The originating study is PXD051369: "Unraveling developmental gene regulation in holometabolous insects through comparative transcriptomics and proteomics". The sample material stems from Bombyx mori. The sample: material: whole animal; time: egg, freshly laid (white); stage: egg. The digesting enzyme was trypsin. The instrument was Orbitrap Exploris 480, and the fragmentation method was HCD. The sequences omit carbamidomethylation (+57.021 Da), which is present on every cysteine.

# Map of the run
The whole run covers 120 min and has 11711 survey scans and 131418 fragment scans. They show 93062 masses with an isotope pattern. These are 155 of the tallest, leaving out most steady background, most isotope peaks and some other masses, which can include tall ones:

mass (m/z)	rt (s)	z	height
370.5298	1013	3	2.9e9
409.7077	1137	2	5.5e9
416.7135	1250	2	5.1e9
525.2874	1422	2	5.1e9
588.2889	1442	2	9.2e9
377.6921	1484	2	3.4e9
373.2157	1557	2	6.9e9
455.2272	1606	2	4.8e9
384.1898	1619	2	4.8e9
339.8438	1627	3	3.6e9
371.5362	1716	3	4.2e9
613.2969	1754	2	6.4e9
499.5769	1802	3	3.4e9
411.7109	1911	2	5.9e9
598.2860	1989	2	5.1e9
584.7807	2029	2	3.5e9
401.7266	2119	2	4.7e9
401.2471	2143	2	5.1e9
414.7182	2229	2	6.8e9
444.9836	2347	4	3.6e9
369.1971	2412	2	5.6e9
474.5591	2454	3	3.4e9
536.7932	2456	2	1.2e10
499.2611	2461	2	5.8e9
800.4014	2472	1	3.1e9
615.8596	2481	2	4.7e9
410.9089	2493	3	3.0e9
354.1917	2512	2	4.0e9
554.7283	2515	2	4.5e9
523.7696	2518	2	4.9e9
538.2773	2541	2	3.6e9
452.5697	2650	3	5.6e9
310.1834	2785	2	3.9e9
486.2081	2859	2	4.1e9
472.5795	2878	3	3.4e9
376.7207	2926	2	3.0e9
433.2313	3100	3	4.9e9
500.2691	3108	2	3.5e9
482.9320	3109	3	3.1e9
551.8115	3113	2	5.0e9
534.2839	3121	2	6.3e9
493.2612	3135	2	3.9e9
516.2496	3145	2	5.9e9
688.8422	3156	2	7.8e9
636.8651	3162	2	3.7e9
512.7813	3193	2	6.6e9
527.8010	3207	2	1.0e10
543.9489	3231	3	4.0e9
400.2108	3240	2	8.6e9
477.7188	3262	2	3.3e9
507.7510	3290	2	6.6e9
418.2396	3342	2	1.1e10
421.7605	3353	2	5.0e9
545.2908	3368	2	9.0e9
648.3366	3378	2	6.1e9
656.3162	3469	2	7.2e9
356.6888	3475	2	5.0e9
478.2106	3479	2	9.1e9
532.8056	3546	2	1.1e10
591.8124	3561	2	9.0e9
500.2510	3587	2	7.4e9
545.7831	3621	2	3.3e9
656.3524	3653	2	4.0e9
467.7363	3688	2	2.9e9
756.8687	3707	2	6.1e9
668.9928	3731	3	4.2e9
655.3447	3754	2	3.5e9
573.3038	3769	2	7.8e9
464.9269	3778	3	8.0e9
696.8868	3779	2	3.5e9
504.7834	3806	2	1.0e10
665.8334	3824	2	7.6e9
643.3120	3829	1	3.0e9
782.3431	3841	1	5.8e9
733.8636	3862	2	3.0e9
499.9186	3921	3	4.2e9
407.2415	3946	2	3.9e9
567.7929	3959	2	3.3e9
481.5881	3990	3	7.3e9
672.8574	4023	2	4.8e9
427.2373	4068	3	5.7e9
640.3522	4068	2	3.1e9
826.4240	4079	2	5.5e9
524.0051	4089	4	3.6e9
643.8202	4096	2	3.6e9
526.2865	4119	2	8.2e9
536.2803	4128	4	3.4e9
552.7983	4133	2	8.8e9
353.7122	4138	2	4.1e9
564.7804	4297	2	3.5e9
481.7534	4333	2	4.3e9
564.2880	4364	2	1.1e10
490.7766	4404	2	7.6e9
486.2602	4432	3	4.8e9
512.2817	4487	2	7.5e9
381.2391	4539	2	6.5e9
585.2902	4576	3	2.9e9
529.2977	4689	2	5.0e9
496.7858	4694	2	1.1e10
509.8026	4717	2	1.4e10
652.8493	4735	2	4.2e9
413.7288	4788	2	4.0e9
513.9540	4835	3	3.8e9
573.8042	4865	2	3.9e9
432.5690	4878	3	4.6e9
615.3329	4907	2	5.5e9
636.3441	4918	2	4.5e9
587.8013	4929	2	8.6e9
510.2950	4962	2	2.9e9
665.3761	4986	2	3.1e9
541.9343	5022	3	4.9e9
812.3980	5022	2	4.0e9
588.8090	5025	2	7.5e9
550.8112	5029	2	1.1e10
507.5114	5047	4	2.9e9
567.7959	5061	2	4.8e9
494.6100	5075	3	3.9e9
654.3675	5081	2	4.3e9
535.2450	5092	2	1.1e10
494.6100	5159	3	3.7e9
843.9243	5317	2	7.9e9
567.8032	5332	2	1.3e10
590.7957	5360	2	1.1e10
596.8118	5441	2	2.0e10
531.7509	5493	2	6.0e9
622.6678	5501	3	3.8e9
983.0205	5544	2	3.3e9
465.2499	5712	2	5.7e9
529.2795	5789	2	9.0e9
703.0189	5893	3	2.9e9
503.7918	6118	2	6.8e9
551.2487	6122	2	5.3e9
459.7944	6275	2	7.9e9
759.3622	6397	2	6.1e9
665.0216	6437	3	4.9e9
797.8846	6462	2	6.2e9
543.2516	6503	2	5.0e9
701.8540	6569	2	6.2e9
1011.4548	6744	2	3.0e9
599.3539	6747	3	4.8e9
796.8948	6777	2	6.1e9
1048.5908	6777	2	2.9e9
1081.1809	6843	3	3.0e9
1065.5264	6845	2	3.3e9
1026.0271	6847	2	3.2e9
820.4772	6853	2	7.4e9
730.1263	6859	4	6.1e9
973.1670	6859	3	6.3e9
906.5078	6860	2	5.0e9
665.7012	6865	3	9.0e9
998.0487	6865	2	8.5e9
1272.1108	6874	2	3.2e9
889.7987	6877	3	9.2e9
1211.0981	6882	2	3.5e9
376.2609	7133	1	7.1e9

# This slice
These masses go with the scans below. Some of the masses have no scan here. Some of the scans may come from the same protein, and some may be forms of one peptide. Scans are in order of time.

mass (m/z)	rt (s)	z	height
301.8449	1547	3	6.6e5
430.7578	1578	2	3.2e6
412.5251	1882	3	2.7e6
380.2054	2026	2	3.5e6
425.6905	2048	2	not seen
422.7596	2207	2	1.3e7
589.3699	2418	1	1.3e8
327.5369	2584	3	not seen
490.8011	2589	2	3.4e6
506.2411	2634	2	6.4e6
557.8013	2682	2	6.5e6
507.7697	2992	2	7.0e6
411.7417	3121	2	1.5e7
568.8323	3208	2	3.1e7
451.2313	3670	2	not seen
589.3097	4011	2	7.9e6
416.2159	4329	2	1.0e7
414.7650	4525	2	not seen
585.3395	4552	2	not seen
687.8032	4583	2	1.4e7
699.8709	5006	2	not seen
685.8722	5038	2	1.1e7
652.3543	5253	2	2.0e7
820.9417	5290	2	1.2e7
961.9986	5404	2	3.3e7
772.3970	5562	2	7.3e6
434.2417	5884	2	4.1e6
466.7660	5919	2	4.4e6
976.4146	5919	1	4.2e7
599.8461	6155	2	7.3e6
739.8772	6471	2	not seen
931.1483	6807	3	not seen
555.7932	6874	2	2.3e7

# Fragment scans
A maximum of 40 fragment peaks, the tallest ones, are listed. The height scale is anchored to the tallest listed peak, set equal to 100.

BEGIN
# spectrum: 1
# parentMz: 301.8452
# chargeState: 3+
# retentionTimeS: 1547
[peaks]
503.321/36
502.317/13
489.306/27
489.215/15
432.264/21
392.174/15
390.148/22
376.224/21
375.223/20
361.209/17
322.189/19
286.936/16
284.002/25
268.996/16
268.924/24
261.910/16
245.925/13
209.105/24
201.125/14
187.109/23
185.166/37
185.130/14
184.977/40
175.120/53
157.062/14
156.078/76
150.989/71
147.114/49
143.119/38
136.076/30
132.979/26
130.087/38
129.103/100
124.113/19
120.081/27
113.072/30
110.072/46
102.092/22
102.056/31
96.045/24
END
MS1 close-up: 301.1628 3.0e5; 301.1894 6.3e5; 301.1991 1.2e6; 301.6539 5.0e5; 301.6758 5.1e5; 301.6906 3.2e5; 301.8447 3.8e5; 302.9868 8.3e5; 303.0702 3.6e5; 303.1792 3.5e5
Identified fragments: y1 (147.114) | y3 (361.209) | y4 (489.306) | b2 (201.125) | y1-H2O (129.103) | y1-NH3 (130.087)
Likeliest peptide: ISDVKVDK
ID confidence: 0.90
Protein: Arylphorin (100862800, G9I6Y1)

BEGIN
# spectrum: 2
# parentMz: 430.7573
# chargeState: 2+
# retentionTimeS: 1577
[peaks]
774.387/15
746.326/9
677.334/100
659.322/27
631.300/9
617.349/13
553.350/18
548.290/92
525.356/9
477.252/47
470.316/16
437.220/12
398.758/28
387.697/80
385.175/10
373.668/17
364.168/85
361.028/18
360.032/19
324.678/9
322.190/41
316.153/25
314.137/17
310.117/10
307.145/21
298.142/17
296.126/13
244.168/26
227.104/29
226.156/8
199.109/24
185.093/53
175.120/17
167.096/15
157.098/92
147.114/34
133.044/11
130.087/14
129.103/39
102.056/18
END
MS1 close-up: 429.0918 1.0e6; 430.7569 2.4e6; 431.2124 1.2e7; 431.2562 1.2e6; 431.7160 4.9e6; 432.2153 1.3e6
Identified fragments: y1 (147.114) | y2 (244.168) | b4 (470.316) | b5 (617.349) | y1-H2O (129.103) | y1-NH3 (130.087) | y2-H2O (226.156) | b5-CH4SO (553.350) | parent-CH4SO++ (398.758)
Likeliest peptide: RVTIM(ox)PK
ID confidence: 0.55
Protein: Histone H3 (778457, Q2F687), if the peptide is right
Likely also present: SPEAIGCK (2+, m/z 431.21): b2 (185.093) | y2 (307.145) | b3 (314.137) | y3 (364.168) | y4 (477.252) | y5 (548.290) | y6 (677.334)

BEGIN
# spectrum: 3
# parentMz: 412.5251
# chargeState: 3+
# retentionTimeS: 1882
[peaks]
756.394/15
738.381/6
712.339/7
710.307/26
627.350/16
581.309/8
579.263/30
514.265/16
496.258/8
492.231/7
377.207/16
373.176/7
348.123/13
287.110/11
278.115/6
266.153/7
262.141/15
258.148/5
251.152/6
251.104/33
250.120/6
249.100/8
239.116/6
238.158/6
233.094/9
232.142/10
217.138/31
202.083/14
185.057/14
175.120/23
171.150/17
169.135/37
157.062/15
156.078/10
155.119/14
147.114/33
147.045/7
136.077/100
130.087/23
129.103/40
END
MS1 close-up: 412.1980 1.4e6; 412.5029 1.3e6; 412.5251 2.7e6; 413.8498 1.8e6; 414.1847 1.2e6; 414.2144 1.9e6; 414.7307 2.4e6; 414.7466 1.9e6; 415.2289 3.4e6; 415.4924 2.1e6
Identified fragments: y1 (147.114) | y3 (377.207) | y4 (514.265) | y5 (627.350) | y6 (756.394) | b2 (202.083) | y1-H2O (129.103) | y1-NH3 (130.087) | y2-H2O (258.148) | y4-H2O (496.258) | y6-H2O (738.381) | b2-NH3 (185.057) | imm Y (136.077)
Likeliest peptide: SNDYELHTEK
ID confidence: 0.99
Protein: Arylphorin (100862800, G9I6Y1)

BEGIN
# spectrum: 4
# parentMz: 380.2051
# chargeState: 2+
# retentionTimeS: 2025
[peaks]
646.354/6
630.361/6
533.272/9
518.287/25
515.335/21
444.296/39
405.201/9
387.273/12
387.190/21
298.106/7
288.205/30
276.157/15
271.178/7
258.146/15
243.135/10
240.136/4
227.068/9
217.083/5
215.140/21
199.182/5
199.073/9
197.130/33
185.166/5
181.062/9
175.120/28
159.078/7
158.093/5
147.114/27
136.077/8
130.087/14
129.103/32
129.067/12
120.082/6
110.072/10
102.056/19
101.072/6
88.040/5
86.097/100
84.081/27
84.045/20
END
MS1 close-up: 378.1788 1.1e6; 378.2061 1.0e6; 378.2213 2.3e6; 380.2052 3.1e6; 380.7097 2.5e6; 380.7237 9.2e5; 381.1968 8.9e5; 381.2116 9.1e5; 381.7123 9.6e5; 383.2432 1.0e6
Identified fragments: y1 (175.120) | y2 (288.205) | y3 (387.273) | y4 (444.296) | y5 (515.335) | y6 (630.361) | y1-NH3 (158.093) | y2-NH3 (271.178) | b2-H2O (227.068) | b3-H2O (298.106) | a1 (102.056) | a2 (217.083) | int AG-CO (101.072) | int AG (129.067) | imm E-H2O (84.045) | imm L/I (86.097) | imm D (88.040)
Likeliest peptide: EDAGVLR
ID confidence: 0.99
Protein: Annexin (Anxb13, Q8WPH0)

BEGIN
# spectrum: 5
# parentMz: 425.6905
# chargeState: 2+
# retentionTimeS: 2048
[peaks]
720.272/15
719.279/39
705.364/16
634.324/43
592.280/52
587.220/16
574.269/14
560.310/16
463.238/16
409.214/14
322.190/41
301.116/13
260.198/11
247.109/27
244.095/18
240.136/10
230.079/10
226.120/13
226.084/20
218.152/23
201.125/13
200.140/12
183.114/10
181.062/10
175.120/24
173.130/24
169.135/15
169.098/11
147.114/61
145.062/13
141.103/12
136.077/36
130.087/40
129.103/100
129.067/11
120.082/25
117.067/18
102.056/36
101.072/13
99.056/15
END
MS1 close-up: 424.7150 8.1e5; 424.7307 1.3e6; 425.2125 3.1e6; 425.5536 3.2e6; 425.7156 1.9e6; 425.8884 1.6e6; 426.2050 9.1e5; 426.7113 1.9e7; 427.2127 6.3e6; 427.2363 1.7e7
Identified fragments: no ion series assigned
Likeliest peptide: no confident match

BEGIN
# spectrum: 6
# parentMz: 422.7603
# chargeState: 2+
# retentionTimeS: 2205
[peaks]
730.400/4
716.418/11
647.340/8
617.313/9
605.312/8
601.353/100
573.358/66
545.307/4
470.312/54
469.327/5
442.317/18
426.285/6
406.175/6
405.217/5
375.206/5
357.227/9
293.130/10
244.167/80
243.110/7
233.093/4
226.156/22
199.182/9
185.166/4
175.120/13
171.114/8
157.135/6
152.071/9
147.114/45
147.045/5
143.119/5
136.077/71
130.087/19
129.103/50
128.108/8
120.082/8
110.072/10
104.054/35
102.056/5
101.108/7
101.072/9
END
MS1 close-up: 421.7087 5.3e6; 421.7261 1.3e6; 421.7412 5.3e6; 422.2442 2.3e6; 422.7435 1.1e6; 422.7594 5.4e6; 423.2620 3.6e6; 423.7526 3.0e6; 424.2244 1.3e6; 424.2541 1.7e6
Identified fragments: y1 (147.114) | y2 (244.167) | y3 (375.206) | b3 (357.227) | b4 (470.312) | b5 (601.353) | y1-H2O (129.103) | y1-NH3 (130.087) | y2-H2O (226.156) | a4 (442.317) | a5 (573.358) | imm K (101.108) | imm M (104.054)
Likeliest peptide: RVTIMPK
ID confidence: 0.65
Protein: Histone H3 (778457, Q2F687), if the peptide is right

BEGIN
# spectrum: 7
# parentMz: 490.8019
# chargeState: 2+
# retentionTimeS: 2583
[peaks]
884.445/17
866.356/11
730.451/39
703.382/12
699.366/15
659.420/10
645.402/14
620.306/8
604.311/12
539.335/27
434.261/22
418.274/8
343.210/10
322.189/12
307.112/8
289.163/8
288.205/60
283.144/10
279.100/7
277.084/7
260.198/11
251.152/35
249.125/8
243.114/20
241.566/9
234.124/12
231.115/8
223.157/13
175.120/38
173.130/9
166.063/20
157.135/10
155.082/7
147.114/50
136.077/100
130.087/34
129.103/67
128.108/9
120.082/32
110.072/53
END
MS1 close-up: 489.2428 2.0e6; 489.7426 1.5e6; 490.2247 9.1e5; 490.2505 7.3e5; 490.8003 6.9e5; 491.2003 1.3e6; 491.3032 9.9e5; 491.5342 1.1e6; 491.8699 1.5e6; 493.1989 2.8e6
Identified fragments: y1 (147.114) | y2 (260.198) | y4 (418.274) | y6 (659.420) | y7 (730.451) | y8++ (434.261) | b2 (251.152) | b3 (322.189) | y1-H2O (129.103) | y1-NH3 (130.087) | a2 (223.157) | imm H (110.072)
Likeliest peptide: LHALQTGLK
ID confidence: 0.99
Protein: 1110059p08rik-like protein (732946, Q1HQ07)

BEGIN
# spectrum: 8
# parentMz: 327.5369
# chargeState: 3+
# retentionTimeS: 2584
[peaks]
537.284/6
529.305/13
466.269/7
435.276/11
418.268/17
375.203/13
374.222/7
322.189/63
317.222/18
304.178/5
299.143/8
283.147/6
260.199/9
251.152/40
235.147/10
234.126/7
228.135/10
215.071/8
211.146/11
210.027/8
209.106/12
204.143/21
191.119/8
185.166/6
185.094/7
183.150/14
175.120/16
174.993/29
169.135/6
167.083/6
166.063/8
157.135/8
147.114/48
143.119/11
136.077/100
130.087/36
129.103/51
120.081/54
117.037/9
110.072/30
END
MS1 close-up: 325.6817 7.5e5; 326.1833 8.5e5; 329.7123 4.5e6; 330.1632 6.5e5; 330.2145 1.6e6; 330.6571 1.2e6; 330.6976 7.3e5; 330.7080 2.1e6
The same neutral mass as scan 7, at another charge and at about the same time. Shared peaks include that scan's b2, b3, y1, y2 and y4.
Identified fragments: y1 (147.114) | y2 (260.199) | y3 (317.222) | y4 (418.268) | b2 (251.152) | b3 (322.189) | b4 (435.276) | y1-H2O (129.103) | y1-NH3 (130.087) | y5-NH3 (529.305) | b3-H2O (304.178) | imm H (110.072)
Likeliest peptide: LHALQTGLK
ID confidence: 0.99
Protein: 1110059p08rik-like protein (732946, Q1HQ07)

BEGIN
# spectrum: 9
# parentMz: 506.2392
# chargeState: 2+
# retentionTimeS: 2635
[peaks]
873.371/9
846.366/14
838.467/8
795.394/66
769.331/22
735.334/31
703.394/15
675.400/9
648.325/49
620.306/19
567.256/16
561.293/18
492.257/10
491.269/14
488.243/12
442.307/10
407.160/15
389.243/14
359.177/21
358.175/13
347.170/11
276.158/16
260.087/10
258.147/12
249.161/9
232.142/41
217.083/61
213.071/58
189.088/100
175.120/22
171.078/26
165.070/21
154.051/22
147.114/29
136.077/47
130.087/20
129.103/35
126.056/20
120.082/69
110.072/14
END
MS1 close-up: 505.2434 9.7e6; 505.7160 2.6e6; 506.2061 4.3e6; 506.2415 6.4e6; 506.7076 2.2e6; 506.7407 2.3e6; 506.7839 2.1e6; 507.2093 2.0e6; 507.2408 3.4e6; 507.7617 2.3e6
Identified fragments: y1 (147.114) | y2 (276.158) | y3 (389.243) | y5 (561.293) | y6 (648.325) | y7 (795.394) | b2 (217.083) | y1-H2O (129.103) | y1-NH3 (130.087) | y2-H2O (258.147) | a2 (189.088) | int SGD (260.087) | int FSGD (407.160) | imm F (120.082)
Likeliest peptide: SEFSGDIEK
ID confidence: 0.99
Protein: Annexin (Anxb13, Q8WPH0)

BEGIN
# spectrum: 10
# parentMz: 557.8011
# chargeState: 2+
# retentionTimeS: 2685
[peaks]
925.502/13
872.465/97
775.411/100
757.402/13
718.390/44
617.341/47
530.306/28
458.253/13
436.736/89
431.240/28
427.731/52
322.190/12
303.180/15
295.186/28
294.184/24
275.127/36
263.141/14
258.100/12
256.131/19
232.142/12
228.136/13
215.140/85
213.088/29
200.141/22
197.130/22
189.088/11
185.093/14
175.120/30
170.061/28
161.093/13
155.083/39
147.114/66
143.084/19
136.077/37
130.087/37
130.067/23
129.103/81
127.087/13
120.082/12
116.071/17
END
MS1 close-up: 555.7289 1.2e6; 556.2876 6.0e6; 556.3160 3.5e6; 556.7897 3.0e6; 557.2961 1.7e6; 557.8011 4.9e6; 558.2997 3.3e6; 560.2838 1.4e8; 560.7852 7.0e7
Identified fragments: y1 (175.120) | y2 (232.142) | y3 (303.180) | y4 (431.240) | y5 (530.306) | y6 (617.341) | y7 (718.390) | y8 (775.411) | y9 (872.465) | y9++ (436.736) | y8-H2O (757.402) | y9-H2O++ (427.731) | a2 (215.140) | int PG-CO (127.087) | int PG (155.083) | int TS-CO (161.093) | int TS (189.088) | int VQ-CO (200.141) | int VQ (228.136) | int PGT (256.131)
Likeliest peptide: ELPGTSVQAGR
ID confidence: 0.99
Protein: Dynamin-like GTPase OPA1, mitochondrial (A0A8R2DJB1)

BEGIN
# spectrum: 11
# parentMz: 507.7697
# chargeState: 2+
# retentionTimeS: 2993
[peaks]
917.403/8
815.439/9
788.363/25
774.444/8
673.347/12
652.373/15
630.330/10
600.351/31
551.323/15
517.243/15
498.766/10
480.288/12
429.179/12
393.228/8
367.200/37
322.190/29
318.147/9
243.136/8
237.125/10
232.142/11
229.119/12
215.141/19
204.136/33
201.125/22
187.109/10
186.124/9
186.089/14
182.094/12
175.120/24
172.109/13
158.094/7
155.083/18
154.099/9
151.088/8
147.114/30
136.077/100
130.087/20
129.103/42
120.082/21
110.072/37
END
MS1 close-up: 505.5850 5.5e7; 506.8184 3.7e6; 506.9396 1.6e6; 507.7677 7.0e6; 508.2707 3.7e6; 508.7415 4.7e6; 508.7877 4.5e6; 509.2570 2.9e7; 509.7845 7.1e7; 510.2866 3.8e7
Identified fragments: y1 (147.114) | y2 (204.136) | y3 (367.200) | y4 (480.288) | y5 (551.323) | y6 (652.373) | y7 (815.439) | y1-H2O (129.103) | y1-NH3 (130.087) | y2-H2O (186.124) | y2-NH3 (187.109) | b2-H2O (182.094) | b5-H2O (517.243) | b6-H2O (630.330) | a2 (172.109) | parent-H2O++ (498.766) | imm Y (136.077)
Likeliest peptide: QAYTAIYGK
ID confidence: 0.99
Protein: Annexin (Anxb13, Q8WPH0)

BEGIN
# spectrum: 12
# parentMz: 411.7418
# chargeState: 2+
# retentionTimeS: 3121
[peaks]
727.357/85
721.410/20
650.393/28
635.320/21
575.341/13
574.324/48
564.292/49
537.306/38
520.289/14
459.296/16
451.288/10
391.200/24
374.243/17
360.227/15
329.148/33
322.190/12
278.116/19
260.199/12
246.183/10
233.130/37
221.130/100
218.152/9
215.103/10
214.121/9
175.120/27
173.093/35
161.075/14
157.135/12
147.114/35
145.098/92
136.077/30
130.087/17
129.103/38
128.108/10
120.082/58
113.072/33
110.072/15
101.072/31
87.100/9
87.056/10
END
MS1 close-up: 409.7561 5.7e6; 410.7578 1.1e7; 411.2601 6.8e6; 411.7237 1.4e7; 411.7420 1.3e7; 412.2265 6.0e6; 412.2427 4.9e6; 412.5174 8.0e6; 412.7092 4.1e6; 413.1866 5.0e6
Identified fragments: y1 (147.114) | y2 (260.199) | y3 (374.243) | y4 (537.306) | y5 (650.393) | b2 (173.093) | y1-H2O (129.103) | y1-NH3 (130.087) | a2 (145.098) | int IYN (391.200) | imm N (87.056) | imm Y (136.077)
Likeliest peptide: TAIYNLK
ID confidence: 0.99
Protein: 1110059p08rik-like protein (732946, Q1HQ07)

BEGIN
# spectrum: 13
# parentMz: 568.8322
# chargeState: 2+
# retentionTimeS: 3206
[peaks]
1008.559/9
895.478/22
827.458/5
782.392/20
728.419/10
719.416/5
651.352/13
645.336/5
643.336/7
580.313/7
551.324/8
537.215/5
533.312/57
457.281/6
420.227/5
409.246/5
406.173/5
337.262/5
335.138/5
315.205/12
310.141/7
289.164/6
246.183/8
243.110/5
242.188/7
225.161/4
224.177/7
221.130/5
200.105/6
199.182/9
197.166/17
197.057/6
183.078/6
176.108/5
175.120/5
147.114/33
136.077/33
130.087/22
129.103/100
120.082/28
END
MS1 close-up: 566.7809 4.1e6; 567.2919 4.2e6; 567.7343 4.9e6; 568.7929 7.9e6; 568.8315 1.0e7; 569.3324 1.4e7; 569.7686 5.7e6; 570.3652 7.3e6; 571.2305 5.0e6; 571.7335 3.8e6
Identified fragments: no ion series assigned
Likeliest peptide: none found

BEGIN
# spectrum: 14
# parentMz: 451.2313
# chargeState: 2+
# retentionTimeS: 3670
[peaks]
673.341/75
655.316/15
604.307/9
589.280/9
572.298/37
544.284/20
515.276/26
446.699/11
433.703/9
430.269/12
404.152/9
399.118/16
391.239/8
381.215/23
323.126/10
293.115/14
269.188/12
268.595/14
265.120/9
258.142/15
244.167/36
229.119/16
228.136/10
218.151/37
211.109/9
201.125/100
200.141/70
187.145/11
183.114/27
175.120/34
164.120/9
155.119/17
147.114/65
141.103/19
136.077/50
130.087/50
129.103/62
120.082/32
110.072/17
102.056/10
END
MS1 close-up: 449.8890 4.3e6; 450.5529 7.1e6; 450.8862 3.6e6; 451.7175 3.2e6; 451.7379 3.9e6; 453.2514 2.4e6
Identified fragments: y1 (175.120) | y4 (515.276) | y4++ (258.142) | y5 (572.298) | y6 (673.341) | b2 (229.119) | b2-H2O (211.109) | a2 (201.125)
Likeliest peptide: DLTGPGWR
ID confidence: 0.75
Protein: Dynamin-like GTPase OPA1, mitochondrial (A0A8R2DJB1), if the peptide is right

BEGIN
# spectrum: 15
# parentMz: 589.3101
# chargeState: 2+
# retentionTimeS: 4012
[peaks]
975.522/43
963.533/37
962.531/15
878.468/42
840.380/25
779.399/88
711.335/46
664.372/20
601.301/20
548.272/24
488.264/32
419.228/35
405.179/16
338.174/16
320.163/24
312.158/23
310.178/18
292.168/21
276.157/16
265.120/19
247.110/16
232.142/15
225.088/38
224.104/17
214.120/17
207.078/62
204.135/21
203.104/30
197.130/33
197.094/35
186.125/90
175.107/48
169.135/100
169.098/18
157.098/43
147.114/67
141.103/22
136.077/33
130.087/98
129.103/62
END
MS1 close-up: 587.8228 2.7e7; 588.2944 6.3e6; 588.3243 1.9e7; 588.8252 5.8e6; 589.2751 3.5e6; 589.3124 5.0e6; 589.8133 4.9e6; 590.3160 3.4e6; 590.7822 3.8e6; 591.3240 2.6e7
Identified fragments: y1 (147.114) | y2 (276.157) | y6 (664.372) | y7 (779.399) | y8 (878.468) | y9 (975.522) | y9++ (488.264) | b2 (203.104) | y1-H2O (129.103) | y1-NH3 (130.087) | a2 (175.107) | int PVD (312.158) | int DAAF (405.179) | int PVDAAF (601.301)
Likeliest peptide: TTPVDAAFVEK
ID confidence: 0.99
Protein: Arylphorin (100862800, G9I6Y1)

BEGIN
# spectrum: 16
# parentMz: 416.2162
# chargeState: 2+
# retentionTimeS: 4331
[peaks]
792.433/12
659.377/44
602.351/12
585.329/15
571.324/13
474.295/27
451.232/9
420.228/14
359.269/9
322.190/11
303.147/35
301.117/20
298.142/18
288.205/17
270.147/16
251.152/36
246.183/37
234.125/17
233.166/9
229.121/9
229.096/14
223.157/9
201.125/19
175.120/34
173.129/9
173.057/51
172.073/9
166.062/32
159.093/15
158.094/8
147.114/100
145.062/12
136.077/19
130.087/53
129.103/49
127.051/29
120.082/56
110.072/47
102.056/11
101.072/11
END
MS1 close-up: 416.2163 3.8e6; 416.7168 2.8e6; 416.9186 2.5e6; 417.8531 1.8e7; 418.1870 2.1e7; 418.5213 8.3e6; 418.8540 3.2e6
Identified fragments: y1 (147.114) | y7 (659.377) | b2 (173.057) | b4 (301.117) | y1-H2O (129.103) | y1-NH3 (130.087) | a2 (145.062) | imm E (102.056)
Likeliest peptide: GDAGLAAEK
ID confidence: 0.30
Protein: Collagen IV NC1 domain-containing protein (692625, A0A8R2M9X2), if the peptide is right

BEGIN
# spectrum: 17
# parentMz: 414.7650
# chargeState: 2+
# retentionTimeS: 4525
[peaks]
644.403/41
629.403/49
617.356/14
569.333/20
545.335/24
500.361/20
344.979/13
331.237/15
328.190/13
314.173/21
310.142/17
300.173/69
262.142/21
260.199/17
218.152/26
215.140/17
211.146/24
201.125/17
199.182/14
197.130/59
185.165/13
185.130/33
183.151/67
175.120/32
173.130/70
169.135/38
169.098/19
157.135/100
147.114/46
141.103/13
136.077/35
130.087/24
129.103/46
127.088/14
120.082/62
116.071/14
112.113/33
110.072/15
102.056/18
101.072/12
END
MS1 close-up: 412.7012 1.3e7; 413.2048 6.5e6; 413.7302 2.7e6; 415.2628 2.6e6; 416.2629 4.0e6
Identified fragments: y1 (147.114) | y2 (218.152) | y3 (331.237) | y5 (545.335) | y6 (644.403) | b2 (185.130) | y1-H2O (129.103) | y1-NH3 (130.087) | y2-NH3 (201.125) | a2 (157.135) | int VDV (314.173) | int LVD (328.190)
Likeliest peptide: ALVDVLAK
ID confidence: 0.99
Protein: 15-hydroxyprostaglandin dehydrogenase [NAD(+)] (101742233, A0A8R1WKG0)

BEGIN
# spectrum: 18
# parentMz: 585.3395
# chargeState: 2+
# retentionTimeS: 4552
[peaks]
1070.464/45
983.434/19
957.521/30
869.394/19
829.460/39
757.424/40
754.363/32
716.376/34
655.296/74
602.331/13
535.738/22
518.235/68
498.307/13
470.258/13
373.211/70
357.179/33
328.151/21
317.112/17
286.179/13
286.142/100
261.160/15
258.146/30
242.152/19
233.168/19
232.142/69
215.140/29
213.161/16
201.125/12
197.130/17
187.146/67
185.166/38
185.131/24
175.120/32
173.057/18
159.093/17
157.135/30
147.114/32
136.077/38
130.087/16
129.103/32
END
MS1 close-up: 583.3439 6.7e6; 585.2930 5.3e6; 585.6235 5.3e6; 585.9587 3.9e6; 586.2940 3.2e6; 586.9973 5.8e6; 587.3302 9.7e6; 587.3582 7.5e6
Identified fragments: y1 (175.120) | y5 (602.331) | y6 (716.376) | y7 (829.460) | y8 (957.521) | b2 (213.161) | y8-H2O++ (470.258) | a2 (185.166)
Likeliest peptide: VLQLNALQDR
ID confidence: 0.99
Protein: Dynamin-like GTPase OPA1, mitochondrial (A0A8R2DJB1)
Likely also present: DGLALTLSNDVHGNDGR (3+, m/z 585.29): b2 (173.057) | y2 (232.142) | b3 (286.142) | b4 (357.179) | y5 (518.235) | y6 (655.296) | y7 (754.363) | y8 (869.394) | y9 (983.434) | y10 (1070.464)

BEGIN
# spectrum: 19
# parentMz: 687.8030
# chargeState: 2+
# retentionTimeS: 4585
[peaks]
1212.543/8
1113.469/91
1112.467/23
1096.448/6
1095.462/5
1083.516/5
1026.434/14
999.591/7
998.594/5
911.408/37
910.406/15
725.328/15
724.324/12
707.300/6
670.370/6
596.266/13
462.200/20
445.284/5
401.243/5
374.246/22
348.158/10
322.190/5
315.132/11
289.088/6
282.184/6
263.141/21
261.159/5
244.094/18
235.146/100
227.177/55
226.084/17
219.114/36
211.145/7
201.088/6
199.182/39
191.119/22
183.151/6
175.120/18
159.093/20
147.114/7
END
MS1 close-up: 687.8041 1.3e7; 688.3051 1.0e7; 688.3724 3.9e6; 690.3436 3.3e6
Identified fragments: y1 (175.120) | y2 (322.190) | y4 (596.266) | y5 (724.324) | y6 (910.406) | y8 (1112.467) | b2 (263.141) | y5-NH3 (707.300) | a2 (235.146) | imm W (159.093)
Likeliest peptide: YVSDWQNCFR
ID confidence: 0.99
Protein: EF-hand domain-containing protein (A0A8R2G8A3)

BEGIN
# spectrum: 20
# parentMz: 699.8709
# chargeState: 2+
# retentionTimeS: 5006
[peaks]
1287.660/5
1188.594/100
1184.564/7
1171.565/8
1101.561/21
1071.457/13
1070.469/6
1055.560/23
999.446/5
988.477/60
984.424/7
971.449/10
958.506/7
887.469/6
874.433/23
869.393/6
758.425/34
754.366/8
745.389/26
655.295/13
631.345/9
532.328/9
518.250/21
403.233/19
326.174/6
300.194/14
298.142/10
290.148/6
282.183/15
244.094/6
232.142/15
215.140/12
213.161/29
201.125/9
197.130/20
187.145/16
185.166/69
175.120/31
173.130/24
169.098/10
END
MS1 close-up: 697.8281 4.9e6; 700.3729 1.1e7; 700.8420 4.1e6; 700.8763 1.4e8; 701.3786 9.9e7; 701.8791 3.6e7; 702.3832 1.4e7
Identified fragments: y1 (175.120) | y4 (532.328) | y6 (758.425) | y7 (887.469) | y8 (958.506) | y9 (1055.560) | b2 (215.140) | b2-H2O (197.130) | b3-H2O (326.174) | a2 (187.145) | int EPA (298.142)
Likeliest peptide: LTEPAEPEPLFR
ID confidence: 0.99
Protein: Dynamin-like GTPase OPA1, mitochondrial (A0A8R2DJB1)

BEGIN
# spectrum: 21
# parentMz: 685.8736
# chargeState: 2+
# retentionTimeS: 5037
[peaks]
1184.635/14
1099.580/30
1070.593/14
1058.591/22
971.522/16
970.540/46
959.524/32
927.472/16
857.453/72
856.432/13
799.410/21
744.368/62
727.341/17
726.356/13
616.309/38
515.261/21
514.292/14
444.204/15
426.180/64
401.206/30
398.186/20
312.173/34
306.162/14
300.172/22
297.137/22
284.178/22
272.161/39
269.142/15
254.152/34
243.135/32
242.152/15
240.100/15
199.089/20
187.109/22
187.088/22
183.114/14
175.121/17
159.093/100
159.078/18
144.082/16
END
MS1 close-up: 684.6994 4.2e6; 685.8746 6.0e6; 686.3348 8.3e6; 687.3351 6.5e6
Identified fragments: y2 (187.109) | y5 (515.261) | y6 (616.309) | y7 (744.368) | y8 (857.453) | y9 (970.540) | y10 (1099.580) | b2 (159.078) | b3 (272.161) | b4 (401.206) | b5 (514.292) | b11 (1184.635) | y7-H2O (726.356) | y7-NH3 (727.341) | b3-H2O (254.152) | int LQ (242.152) | int LE (243.135)
Likeliest peptide: SALELLQTGRDPA
ID confidence: 0.99
Protein: 1110059p08rik-like protein (732946, Q1HQ07)

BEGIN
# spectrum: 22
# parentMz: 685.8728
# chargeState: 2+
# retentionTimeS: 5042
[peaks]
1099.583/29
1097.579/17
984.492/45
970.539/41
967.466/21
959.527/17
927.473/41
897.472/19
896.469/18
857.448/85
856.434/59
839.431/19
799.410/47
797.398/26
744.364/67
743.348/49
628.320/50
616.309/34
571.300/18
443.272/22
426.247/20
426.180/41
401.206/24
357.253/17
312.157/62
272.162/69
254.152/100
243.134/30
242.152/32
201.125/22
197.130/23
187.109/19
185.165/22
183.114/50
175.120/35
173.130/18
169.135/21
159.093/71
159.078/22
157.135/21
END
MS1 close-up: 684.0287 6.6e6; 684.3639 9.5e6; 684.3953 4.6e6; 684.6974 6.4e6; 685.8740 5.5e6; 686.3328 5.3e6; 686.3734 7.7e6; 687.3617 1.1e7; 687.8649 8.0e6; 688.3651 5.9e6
The same precursor as scan 21 and at about the same time. Recurring here: scan 21's b3, b4, y2, y6, y7, y8, y9 and y10.
Identified fragments: y2 (187.109) | y6 (616.309) | y7 (744.364) | y8 (857.448) | y9 (970.539) | y10 (1099.583) | b2 (159.078) | b3 (272.162) | b4 (401.206) | b3-H2O (254.152) | b9-NH3 (896.469) | b9-NH3 M+1 (897.472)
Likeliest peptide: SALELLQTGRDPA
ID confidence: 0.99
Protein: 1110059p08rik-like protein (732946, Q1HQ07)

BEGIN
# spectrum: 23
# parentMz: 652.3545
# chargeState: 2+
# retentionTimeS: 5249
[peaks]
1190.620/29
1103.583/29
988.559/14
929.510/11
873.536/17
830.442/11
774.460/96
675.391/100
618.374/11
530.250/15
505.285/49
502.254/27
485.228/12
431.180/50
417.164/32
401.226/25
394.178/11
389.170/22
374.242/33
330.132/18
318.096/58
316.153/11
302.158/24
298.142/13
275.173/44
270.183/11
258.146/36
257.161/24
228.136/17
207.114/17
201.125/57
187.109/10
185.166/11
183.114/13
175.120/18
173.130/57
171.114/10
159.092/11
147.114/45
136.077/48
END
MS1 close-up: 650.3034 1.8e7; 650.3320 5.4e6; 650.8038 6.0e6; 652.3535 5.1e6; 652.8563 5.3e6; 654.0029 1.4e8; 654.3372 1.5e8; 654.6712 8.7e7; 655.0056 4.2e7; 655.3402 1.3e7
Identified fragments: y1 (147.114) | y2 (275.173) | y3 (374.242) | y4 (505.285) | y5 (618.374) | y6 (675.391) | y7 (774.460) | y8 (873.536) | y9 (988.559) | y10 (1103.583) | y11 (1190.620) | b2 (201.125) | b3 (316.153) | b4 (431.180) | b5 (530.250) | y2-H2O (257.161) | y2-NH3 (258.146) | b2-H2O (183.114) | b3-H2O (298.142) | a2 (173.130) | a5 (502.254) | int GI (171.114) | int VQ (228.136) | int VGI (270.183) | int GIM (302.158) | int SDD (318.096) | int DDV (330.132) | int VGIM (401.226) | int SDDV (417.164)
Likeliest peptide: LSDDVVGIMVQK
ID confidence: 0.99
Protein: EF-hand domain-containing protein (A0A8R2G8A3)

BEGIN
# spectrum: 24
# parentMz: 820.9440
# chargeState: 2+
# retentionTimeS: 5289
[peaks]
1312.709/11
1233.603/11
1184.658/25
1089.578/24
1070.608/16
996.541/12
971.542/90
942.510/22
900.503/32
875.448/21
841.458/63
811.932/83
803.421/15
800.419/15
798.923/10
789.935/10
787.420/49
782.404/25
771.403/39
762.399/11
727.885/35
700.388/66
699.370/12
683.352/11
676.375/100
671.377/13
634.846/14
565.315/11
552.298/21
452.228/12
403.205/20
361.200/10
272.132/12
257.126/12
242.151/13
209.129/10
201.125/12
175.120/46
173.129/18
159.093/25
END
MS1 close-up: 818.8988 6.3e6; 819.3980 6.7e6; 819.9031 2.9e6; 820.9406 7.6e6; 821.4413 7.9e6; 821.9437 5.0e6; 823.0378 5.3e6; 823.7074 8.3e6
Identified fragments: y1 (175.120) | y6 (700.388) | y7 (787.420) | y8 (900.503) | y9 (971.542) | y10 (1070.608) | y11 (1184.658) | y12 (1312.709) | b2 (201.125) | a2 (173.129) | int LQ (242.151) | int QQ (257.126)
Likeliest peptide: SLQQNVALSPPIMSR
ID confidence: 0.99
Protein: DNA replication licensing factor MCM6 (A0A8R2MAK1)

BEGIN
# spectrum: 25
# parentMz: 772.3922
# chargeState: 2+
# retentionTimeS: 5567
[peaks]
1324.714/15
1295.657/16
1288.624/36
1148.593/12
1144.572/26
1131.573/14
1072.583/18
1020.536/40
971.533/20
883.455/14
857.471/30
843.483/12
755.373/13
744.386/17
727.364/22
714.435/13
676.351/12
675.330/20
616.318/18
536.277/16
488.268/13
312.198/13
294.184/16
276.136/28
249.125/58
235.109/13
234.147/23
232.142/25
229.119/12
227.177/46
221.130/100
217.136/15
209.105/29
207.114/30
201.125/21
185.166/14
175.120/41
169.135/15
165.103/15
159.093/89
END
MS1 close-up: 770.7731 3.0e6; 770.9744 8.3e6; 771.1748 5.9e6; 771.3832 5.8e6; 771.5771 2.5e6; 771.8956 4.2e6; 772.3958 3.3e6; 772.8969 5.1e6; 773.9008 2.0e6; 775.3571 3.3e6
Identified fragments: y2 (294.184) | y4 (488.268) | y6 (744.386) | y7 (857.471) | y8 (1020.536) | y9 (1148.593) | y10 (1295.657) | b2 (249.125) | y6-NH3 (727.364) | y9-NH3 (1131.573) | a2 (221.130)
Likeliest peptide: TFFQYLQQGHFK
ID confidence: 0.99
Protein: Arylphorin (100862800, G9I6Y1)

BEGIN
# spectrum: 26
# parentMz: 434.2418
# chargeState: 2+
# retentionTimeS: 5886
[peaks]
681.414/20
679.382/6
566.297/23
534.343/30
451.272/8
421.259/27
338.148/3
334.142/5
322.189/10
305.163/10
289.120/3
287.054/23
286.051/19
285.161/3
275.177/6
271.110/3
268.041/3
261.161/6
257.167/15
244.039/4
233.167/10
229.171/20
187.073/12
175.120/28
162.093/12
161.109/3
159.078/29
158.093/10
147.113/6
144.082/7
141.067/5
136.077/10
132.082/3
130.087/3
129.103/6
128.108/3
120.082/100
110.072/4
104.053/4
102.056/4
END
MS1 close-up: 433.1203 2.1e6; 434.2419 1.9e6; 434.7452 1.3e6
Identified fragments: y1 (175.120) | y2 (322.189) | y3 (421.259) | y4 (534.343) | y5 (681.414) | b2 (187.073) | b3 (334.142) | y1-NH3 (158.093) | y2-NH3 (305.163) | a2 (159.078) | int FL-CO (233.167) | int FL (261.161) | imm F (120.082)
Likeliest peptide: DAFLVFR
ID confidence: 0.99
Protein: SEC7 domain-containing protein (A0A8R2LYC2)

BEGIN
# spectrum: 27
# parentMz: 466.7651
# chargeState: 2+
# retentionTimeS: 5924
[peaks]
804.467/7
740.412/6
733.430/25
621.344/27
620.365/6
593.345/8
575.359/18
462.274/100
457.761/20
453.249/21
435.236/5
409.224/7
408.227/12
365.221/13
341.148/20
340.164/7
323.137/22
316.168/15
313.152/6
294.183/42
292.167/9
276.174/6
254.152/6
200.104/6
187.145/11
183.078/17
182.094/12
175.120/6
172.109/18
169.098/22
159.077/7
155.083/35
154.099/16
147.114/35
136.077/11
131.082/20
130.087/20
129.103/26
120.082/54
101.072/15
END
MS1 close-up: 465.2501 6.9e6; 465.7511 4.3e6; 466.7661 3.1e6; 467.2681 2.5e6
Identified fragments: y1 (175.120) | y6 (733.430) | y7 (804.467) | b3 (200.104) | b3-H2O (182.094) | b8-H2O (740.412) | a2 (101.072) | a3 (172.109) | parent-H2O++ (457.761)
Likeliest peptide: GAARPPHAR
ID confidence: 0.55
Protein: PHD-type domain-containing protein (A0A8R2R4V9), if the peptide is right

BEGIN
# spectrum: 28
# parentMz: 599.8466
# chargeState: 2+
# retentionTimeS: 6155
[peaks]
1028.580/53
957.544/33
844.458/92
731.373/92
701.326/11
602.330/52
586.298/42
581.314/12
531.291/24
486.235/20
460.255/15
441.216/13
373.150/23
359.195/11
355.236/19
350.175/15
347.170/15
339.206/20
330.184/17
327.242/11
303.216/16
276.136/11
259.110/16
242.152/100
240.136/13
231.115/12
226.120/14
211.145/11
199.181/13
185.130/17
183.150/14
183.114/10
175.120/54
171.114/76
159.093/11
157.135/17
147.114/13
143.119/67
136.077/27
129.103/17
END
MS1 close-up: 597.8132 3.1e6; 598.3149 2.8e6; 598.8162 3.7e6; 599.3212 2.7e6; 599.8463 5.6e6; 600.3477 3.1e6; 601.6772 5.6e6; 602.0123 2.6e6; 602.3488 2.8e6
Identified fragments: y1 (175.120) | y3 (347.170) | y4 (460.255) | y5 (531.291) | y6 (602.330) | y7 (731.373) | y8 (844.458) | y9 (957.544) | y10 (1028.580) | b2 (171.114) | b3 (242.152) | b4 (355.236) | a2 (143.119) | a4 (327.242) | int AL-CO (157.135) | int AL (185.130)
Likeliest peptide: AVALLEAALGDR
ID confidence: 0.99
Protein: Dynamin-like GTPase OPA1, mitochondrial (A0A8R2DJB1)

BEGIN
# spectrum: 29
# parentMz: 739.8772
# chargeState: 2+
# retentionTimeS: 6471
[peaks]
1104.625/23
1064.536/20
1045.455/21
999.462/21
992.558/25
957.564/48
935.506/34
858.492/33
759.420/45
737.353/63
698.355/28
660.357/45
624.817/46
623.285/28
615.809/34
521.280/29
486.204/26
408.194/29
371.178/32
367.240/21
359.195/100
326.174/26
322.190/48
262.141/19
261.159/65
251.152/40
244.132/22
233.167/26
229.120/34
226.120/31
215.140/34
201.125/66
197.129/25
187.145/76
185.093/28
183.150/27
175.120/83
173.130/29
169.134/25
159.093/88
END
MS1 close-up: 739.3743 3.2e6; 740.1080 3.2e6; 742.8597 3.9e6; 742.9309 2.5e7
Identified fragments: y1 (175.120) | y8 (935.506) | y9 (1064.536) | b2 (229.120) | y6-H2O (759.420) | a2 (201.125) | imm W (159.093)
Likeliest peptide: EVWETGIDLFNR
ID confidence: 0.25
Other candidates: CPLDPYFIIPDK with an M+1 precursor (prob. 0.05)
Protein: SEC7 domain-containing protein (A0A8R2LYC2), if the peptide is right

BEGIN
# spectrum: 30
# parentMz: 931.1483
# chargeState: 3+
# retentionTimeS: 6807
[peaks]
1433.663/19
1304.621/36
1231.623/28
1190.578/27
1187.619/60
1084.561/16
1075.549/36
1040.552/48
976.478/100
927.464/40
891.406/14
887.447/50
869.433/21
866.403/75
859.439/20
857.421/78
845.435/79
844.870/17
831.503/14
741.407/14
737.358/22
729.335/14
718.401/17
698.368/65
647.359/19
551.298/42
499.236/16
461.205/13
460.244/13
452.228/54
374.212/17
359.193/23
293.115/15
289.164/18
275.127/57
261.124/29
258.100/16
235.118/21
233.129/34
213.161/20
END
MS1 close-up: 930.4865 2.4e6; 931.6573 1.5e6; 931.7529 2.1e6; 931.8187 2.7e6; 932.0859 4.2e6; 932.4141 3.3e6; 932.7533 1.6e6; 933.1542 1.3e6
Identified fragments: y3 (359.193) | y4 (460.244) | y7 (857.421) | y9 (1084.561) | y10 (1231.623) | b2 (213.161) | b6 (741.407) | b8 (927.464) | b9 (1040.552) | b10 (1187.619) | b14-H2O++ (845.435) | int PYL (374.212) | int PHYT (499.236)
Likeliest peptide: VLVYHEGELFPYLFNIPHYTPDK
ID confidence: 0.90
Protein: Arylphorin (100862800, G9I6Y1)

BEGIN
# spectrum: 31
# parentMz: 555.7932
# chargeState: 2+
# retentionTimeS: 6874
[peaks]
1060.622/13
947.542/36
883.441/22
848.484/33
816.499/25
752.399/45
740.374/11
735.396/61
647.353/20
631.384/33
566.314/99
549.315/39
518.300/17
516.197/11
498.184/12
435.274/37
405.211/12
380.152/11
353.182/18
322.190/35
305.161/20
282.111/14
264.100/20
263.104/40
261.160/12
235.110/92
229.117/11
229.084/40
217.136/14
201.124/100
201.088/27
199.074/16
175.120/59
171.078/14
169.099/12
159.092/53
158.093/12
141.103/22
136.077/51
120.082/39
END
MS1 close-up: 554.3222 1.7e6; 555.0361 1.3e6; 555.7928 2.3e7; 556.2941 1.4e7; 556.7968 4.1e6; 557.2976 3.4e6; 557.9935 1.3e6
Identified fragments: y1 (175.120) | y2 (322.190) | y3 (435.274) | y4 (549.315) | y5 (735.396) | y6 (848.484) | b2 (263.104) | y1-NH3 (158.093) | y2-NH3 (305.161) | a2 (235.110) | int FL (261.160) | imm F (120.082) | imm W (159.092)
Likeliest peptide: DFLWNIFR
ID confidence: 0.99
Protein: EF-hand domain-containing protein (A0A8R2G8A3)

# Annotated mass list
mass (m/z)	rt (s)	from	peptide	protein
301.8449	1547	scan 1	ISDVKVDK	Arylphorin (G9I6Y1)
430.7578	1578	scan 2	RVTIM(ox)PK (uncertain)	Histone H3 (Q2F687), if the peptide is right
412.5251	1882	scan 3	SNDYELHTEK	Arylphorin (G9I6Y1)
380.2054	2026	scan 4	EDAGVLR	Anxb13
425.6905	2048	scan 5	no label	-
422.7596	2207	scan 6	RVTIMPK (uncertain)	Histone H3 (Q2F687), if the peptide is right
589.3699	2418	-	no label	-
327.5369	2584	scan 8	LHALQTGLK	1110059p08rik-like protein (Q1HQ07)
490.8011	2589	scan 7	LHALQTGLK	1110059p08rik-like protein (Q1HQ07)
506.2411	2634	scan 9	SEFSGDIEK	Anxb13
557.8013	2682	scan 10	ELPGTSVQAGR	Dynamin-like GTPase OPA1, mitochondrial (A0A8R2DJB1)
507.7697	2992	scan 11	QAYTAIYGK	Anxb13
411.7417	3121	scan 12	TAIYNLK	1110059p08rik-like protein (Q1HQ07)
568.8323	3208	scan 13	no label	-
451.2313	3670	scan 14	DLTGPGWR (uncertain)	Dynamin-like GTPase OPA1, mitochondrial (A0A8R2DJB1), if the peptide is right
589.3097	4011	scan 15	TTPVDAAFVEK	Arylphorin (G9I6Y1)
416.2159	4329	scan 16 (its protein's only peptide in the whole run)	GDAGLAAEK (only a guess)	Collagen IV NC1 domain-containing protein (A0A8R2M9X2), if the peptide is right (rests on one peptide)
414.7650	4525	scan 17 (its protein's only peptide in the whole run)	ALVDVLAK	15-hydroxyprostaglandin dehydrogenase [NAD(+)] (A0A8R1WKG0) (rests on one peptide)
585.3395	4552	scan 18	VLQLNALQDR	Dynamin-like GTPase OPA1, mitochondrial (A0A8R2DJB1)
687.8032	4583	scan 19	YVSDWQNCFR	EF-hand domain-containing protein (A0A8R2G8A3)
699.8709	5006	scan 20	LTEPAEPEPLFR	Dynamin-like GTPase OPA1, mitochondrial (A0A8R2DJB1)
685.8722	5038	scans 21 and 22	SALELLQTGRDPA	1110059p08rik-like protein (Q1HQ07)
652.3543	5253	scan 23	LSDDVVGIMVQK	EF-hand domain-containing protein (A0A8R2G8A3)
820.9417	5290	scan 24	SLQQNVALSPPIMSR	DNA replication licensing factor MCM6 (A0A8R2MAK1)
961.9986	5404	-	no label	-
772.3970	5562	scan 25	TFFQYLQQGHFK	Arylphorin (G9I6Y1)
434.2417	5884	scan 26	DAFLVFR	SEC7 domain-containing protein (A0A8R2LYC2)
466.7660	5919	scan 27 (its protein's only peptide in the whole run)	GAARPPHAR (uncertain)	PHD-type domain-containing protein (A0A8R2R4V9), if the peptide is right (rests on one peptide)
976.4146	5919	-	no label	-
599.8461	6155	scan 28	AVALLEAALGDR	Dynamin-like GTPase OPA1, mitochondrial (A0A8R2DJB1)
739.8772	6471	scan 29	EVWETGIDLFNR (only a guess)	SEC7 domain-containing protein (A0A8R2LYC2), if the peptide is right
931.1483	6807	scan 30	VLVYHEGELFPYLFNIPHYTPDK	Arylphorin (G9I6Y1)
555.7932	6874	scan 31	DFLWNIFR	EF-hand domain-containing protein (A0A8R2G8A3)

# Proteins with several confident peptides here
- Scans 1, 3, 15, 25 and 30: 5 peptides of Arylphorin (100862800, G9I6Y1). These scans cover residues 24-34, 313-322, 336-347, 457-464 and 671-693 of its 696 residues.
- Scans 4, 9 and 11: 3 peptides of Annexin (Anxb13, Q8WPH0). These scans cover residues 186-192, 294-302 and 394-402 of its 486 residues.
- Scans 7, 8, 12, 21 and 22: 3 peptides of 1110059p08rik-like protein (732946, Q1HQ07). These scans cover residues 37-45 and 292-311 of its 311 residues.
- Scans 10, 18, 20 and 28: 4 peptides of Dynamin-like GTPase OPA1, mitochondrial (A0A8R2DJB1). These scans cover residues 679-689, 699-710, 736-745 and 756-767 of its 967 residues. Scan 14 may belong here too.
- Scans 19, 23 and 31: 3 peptides of EF-hand domain-containing protein (A0A8R2G8A3). These scans cover residues 11-18, 76-85 and 111-122 of its 179 residues.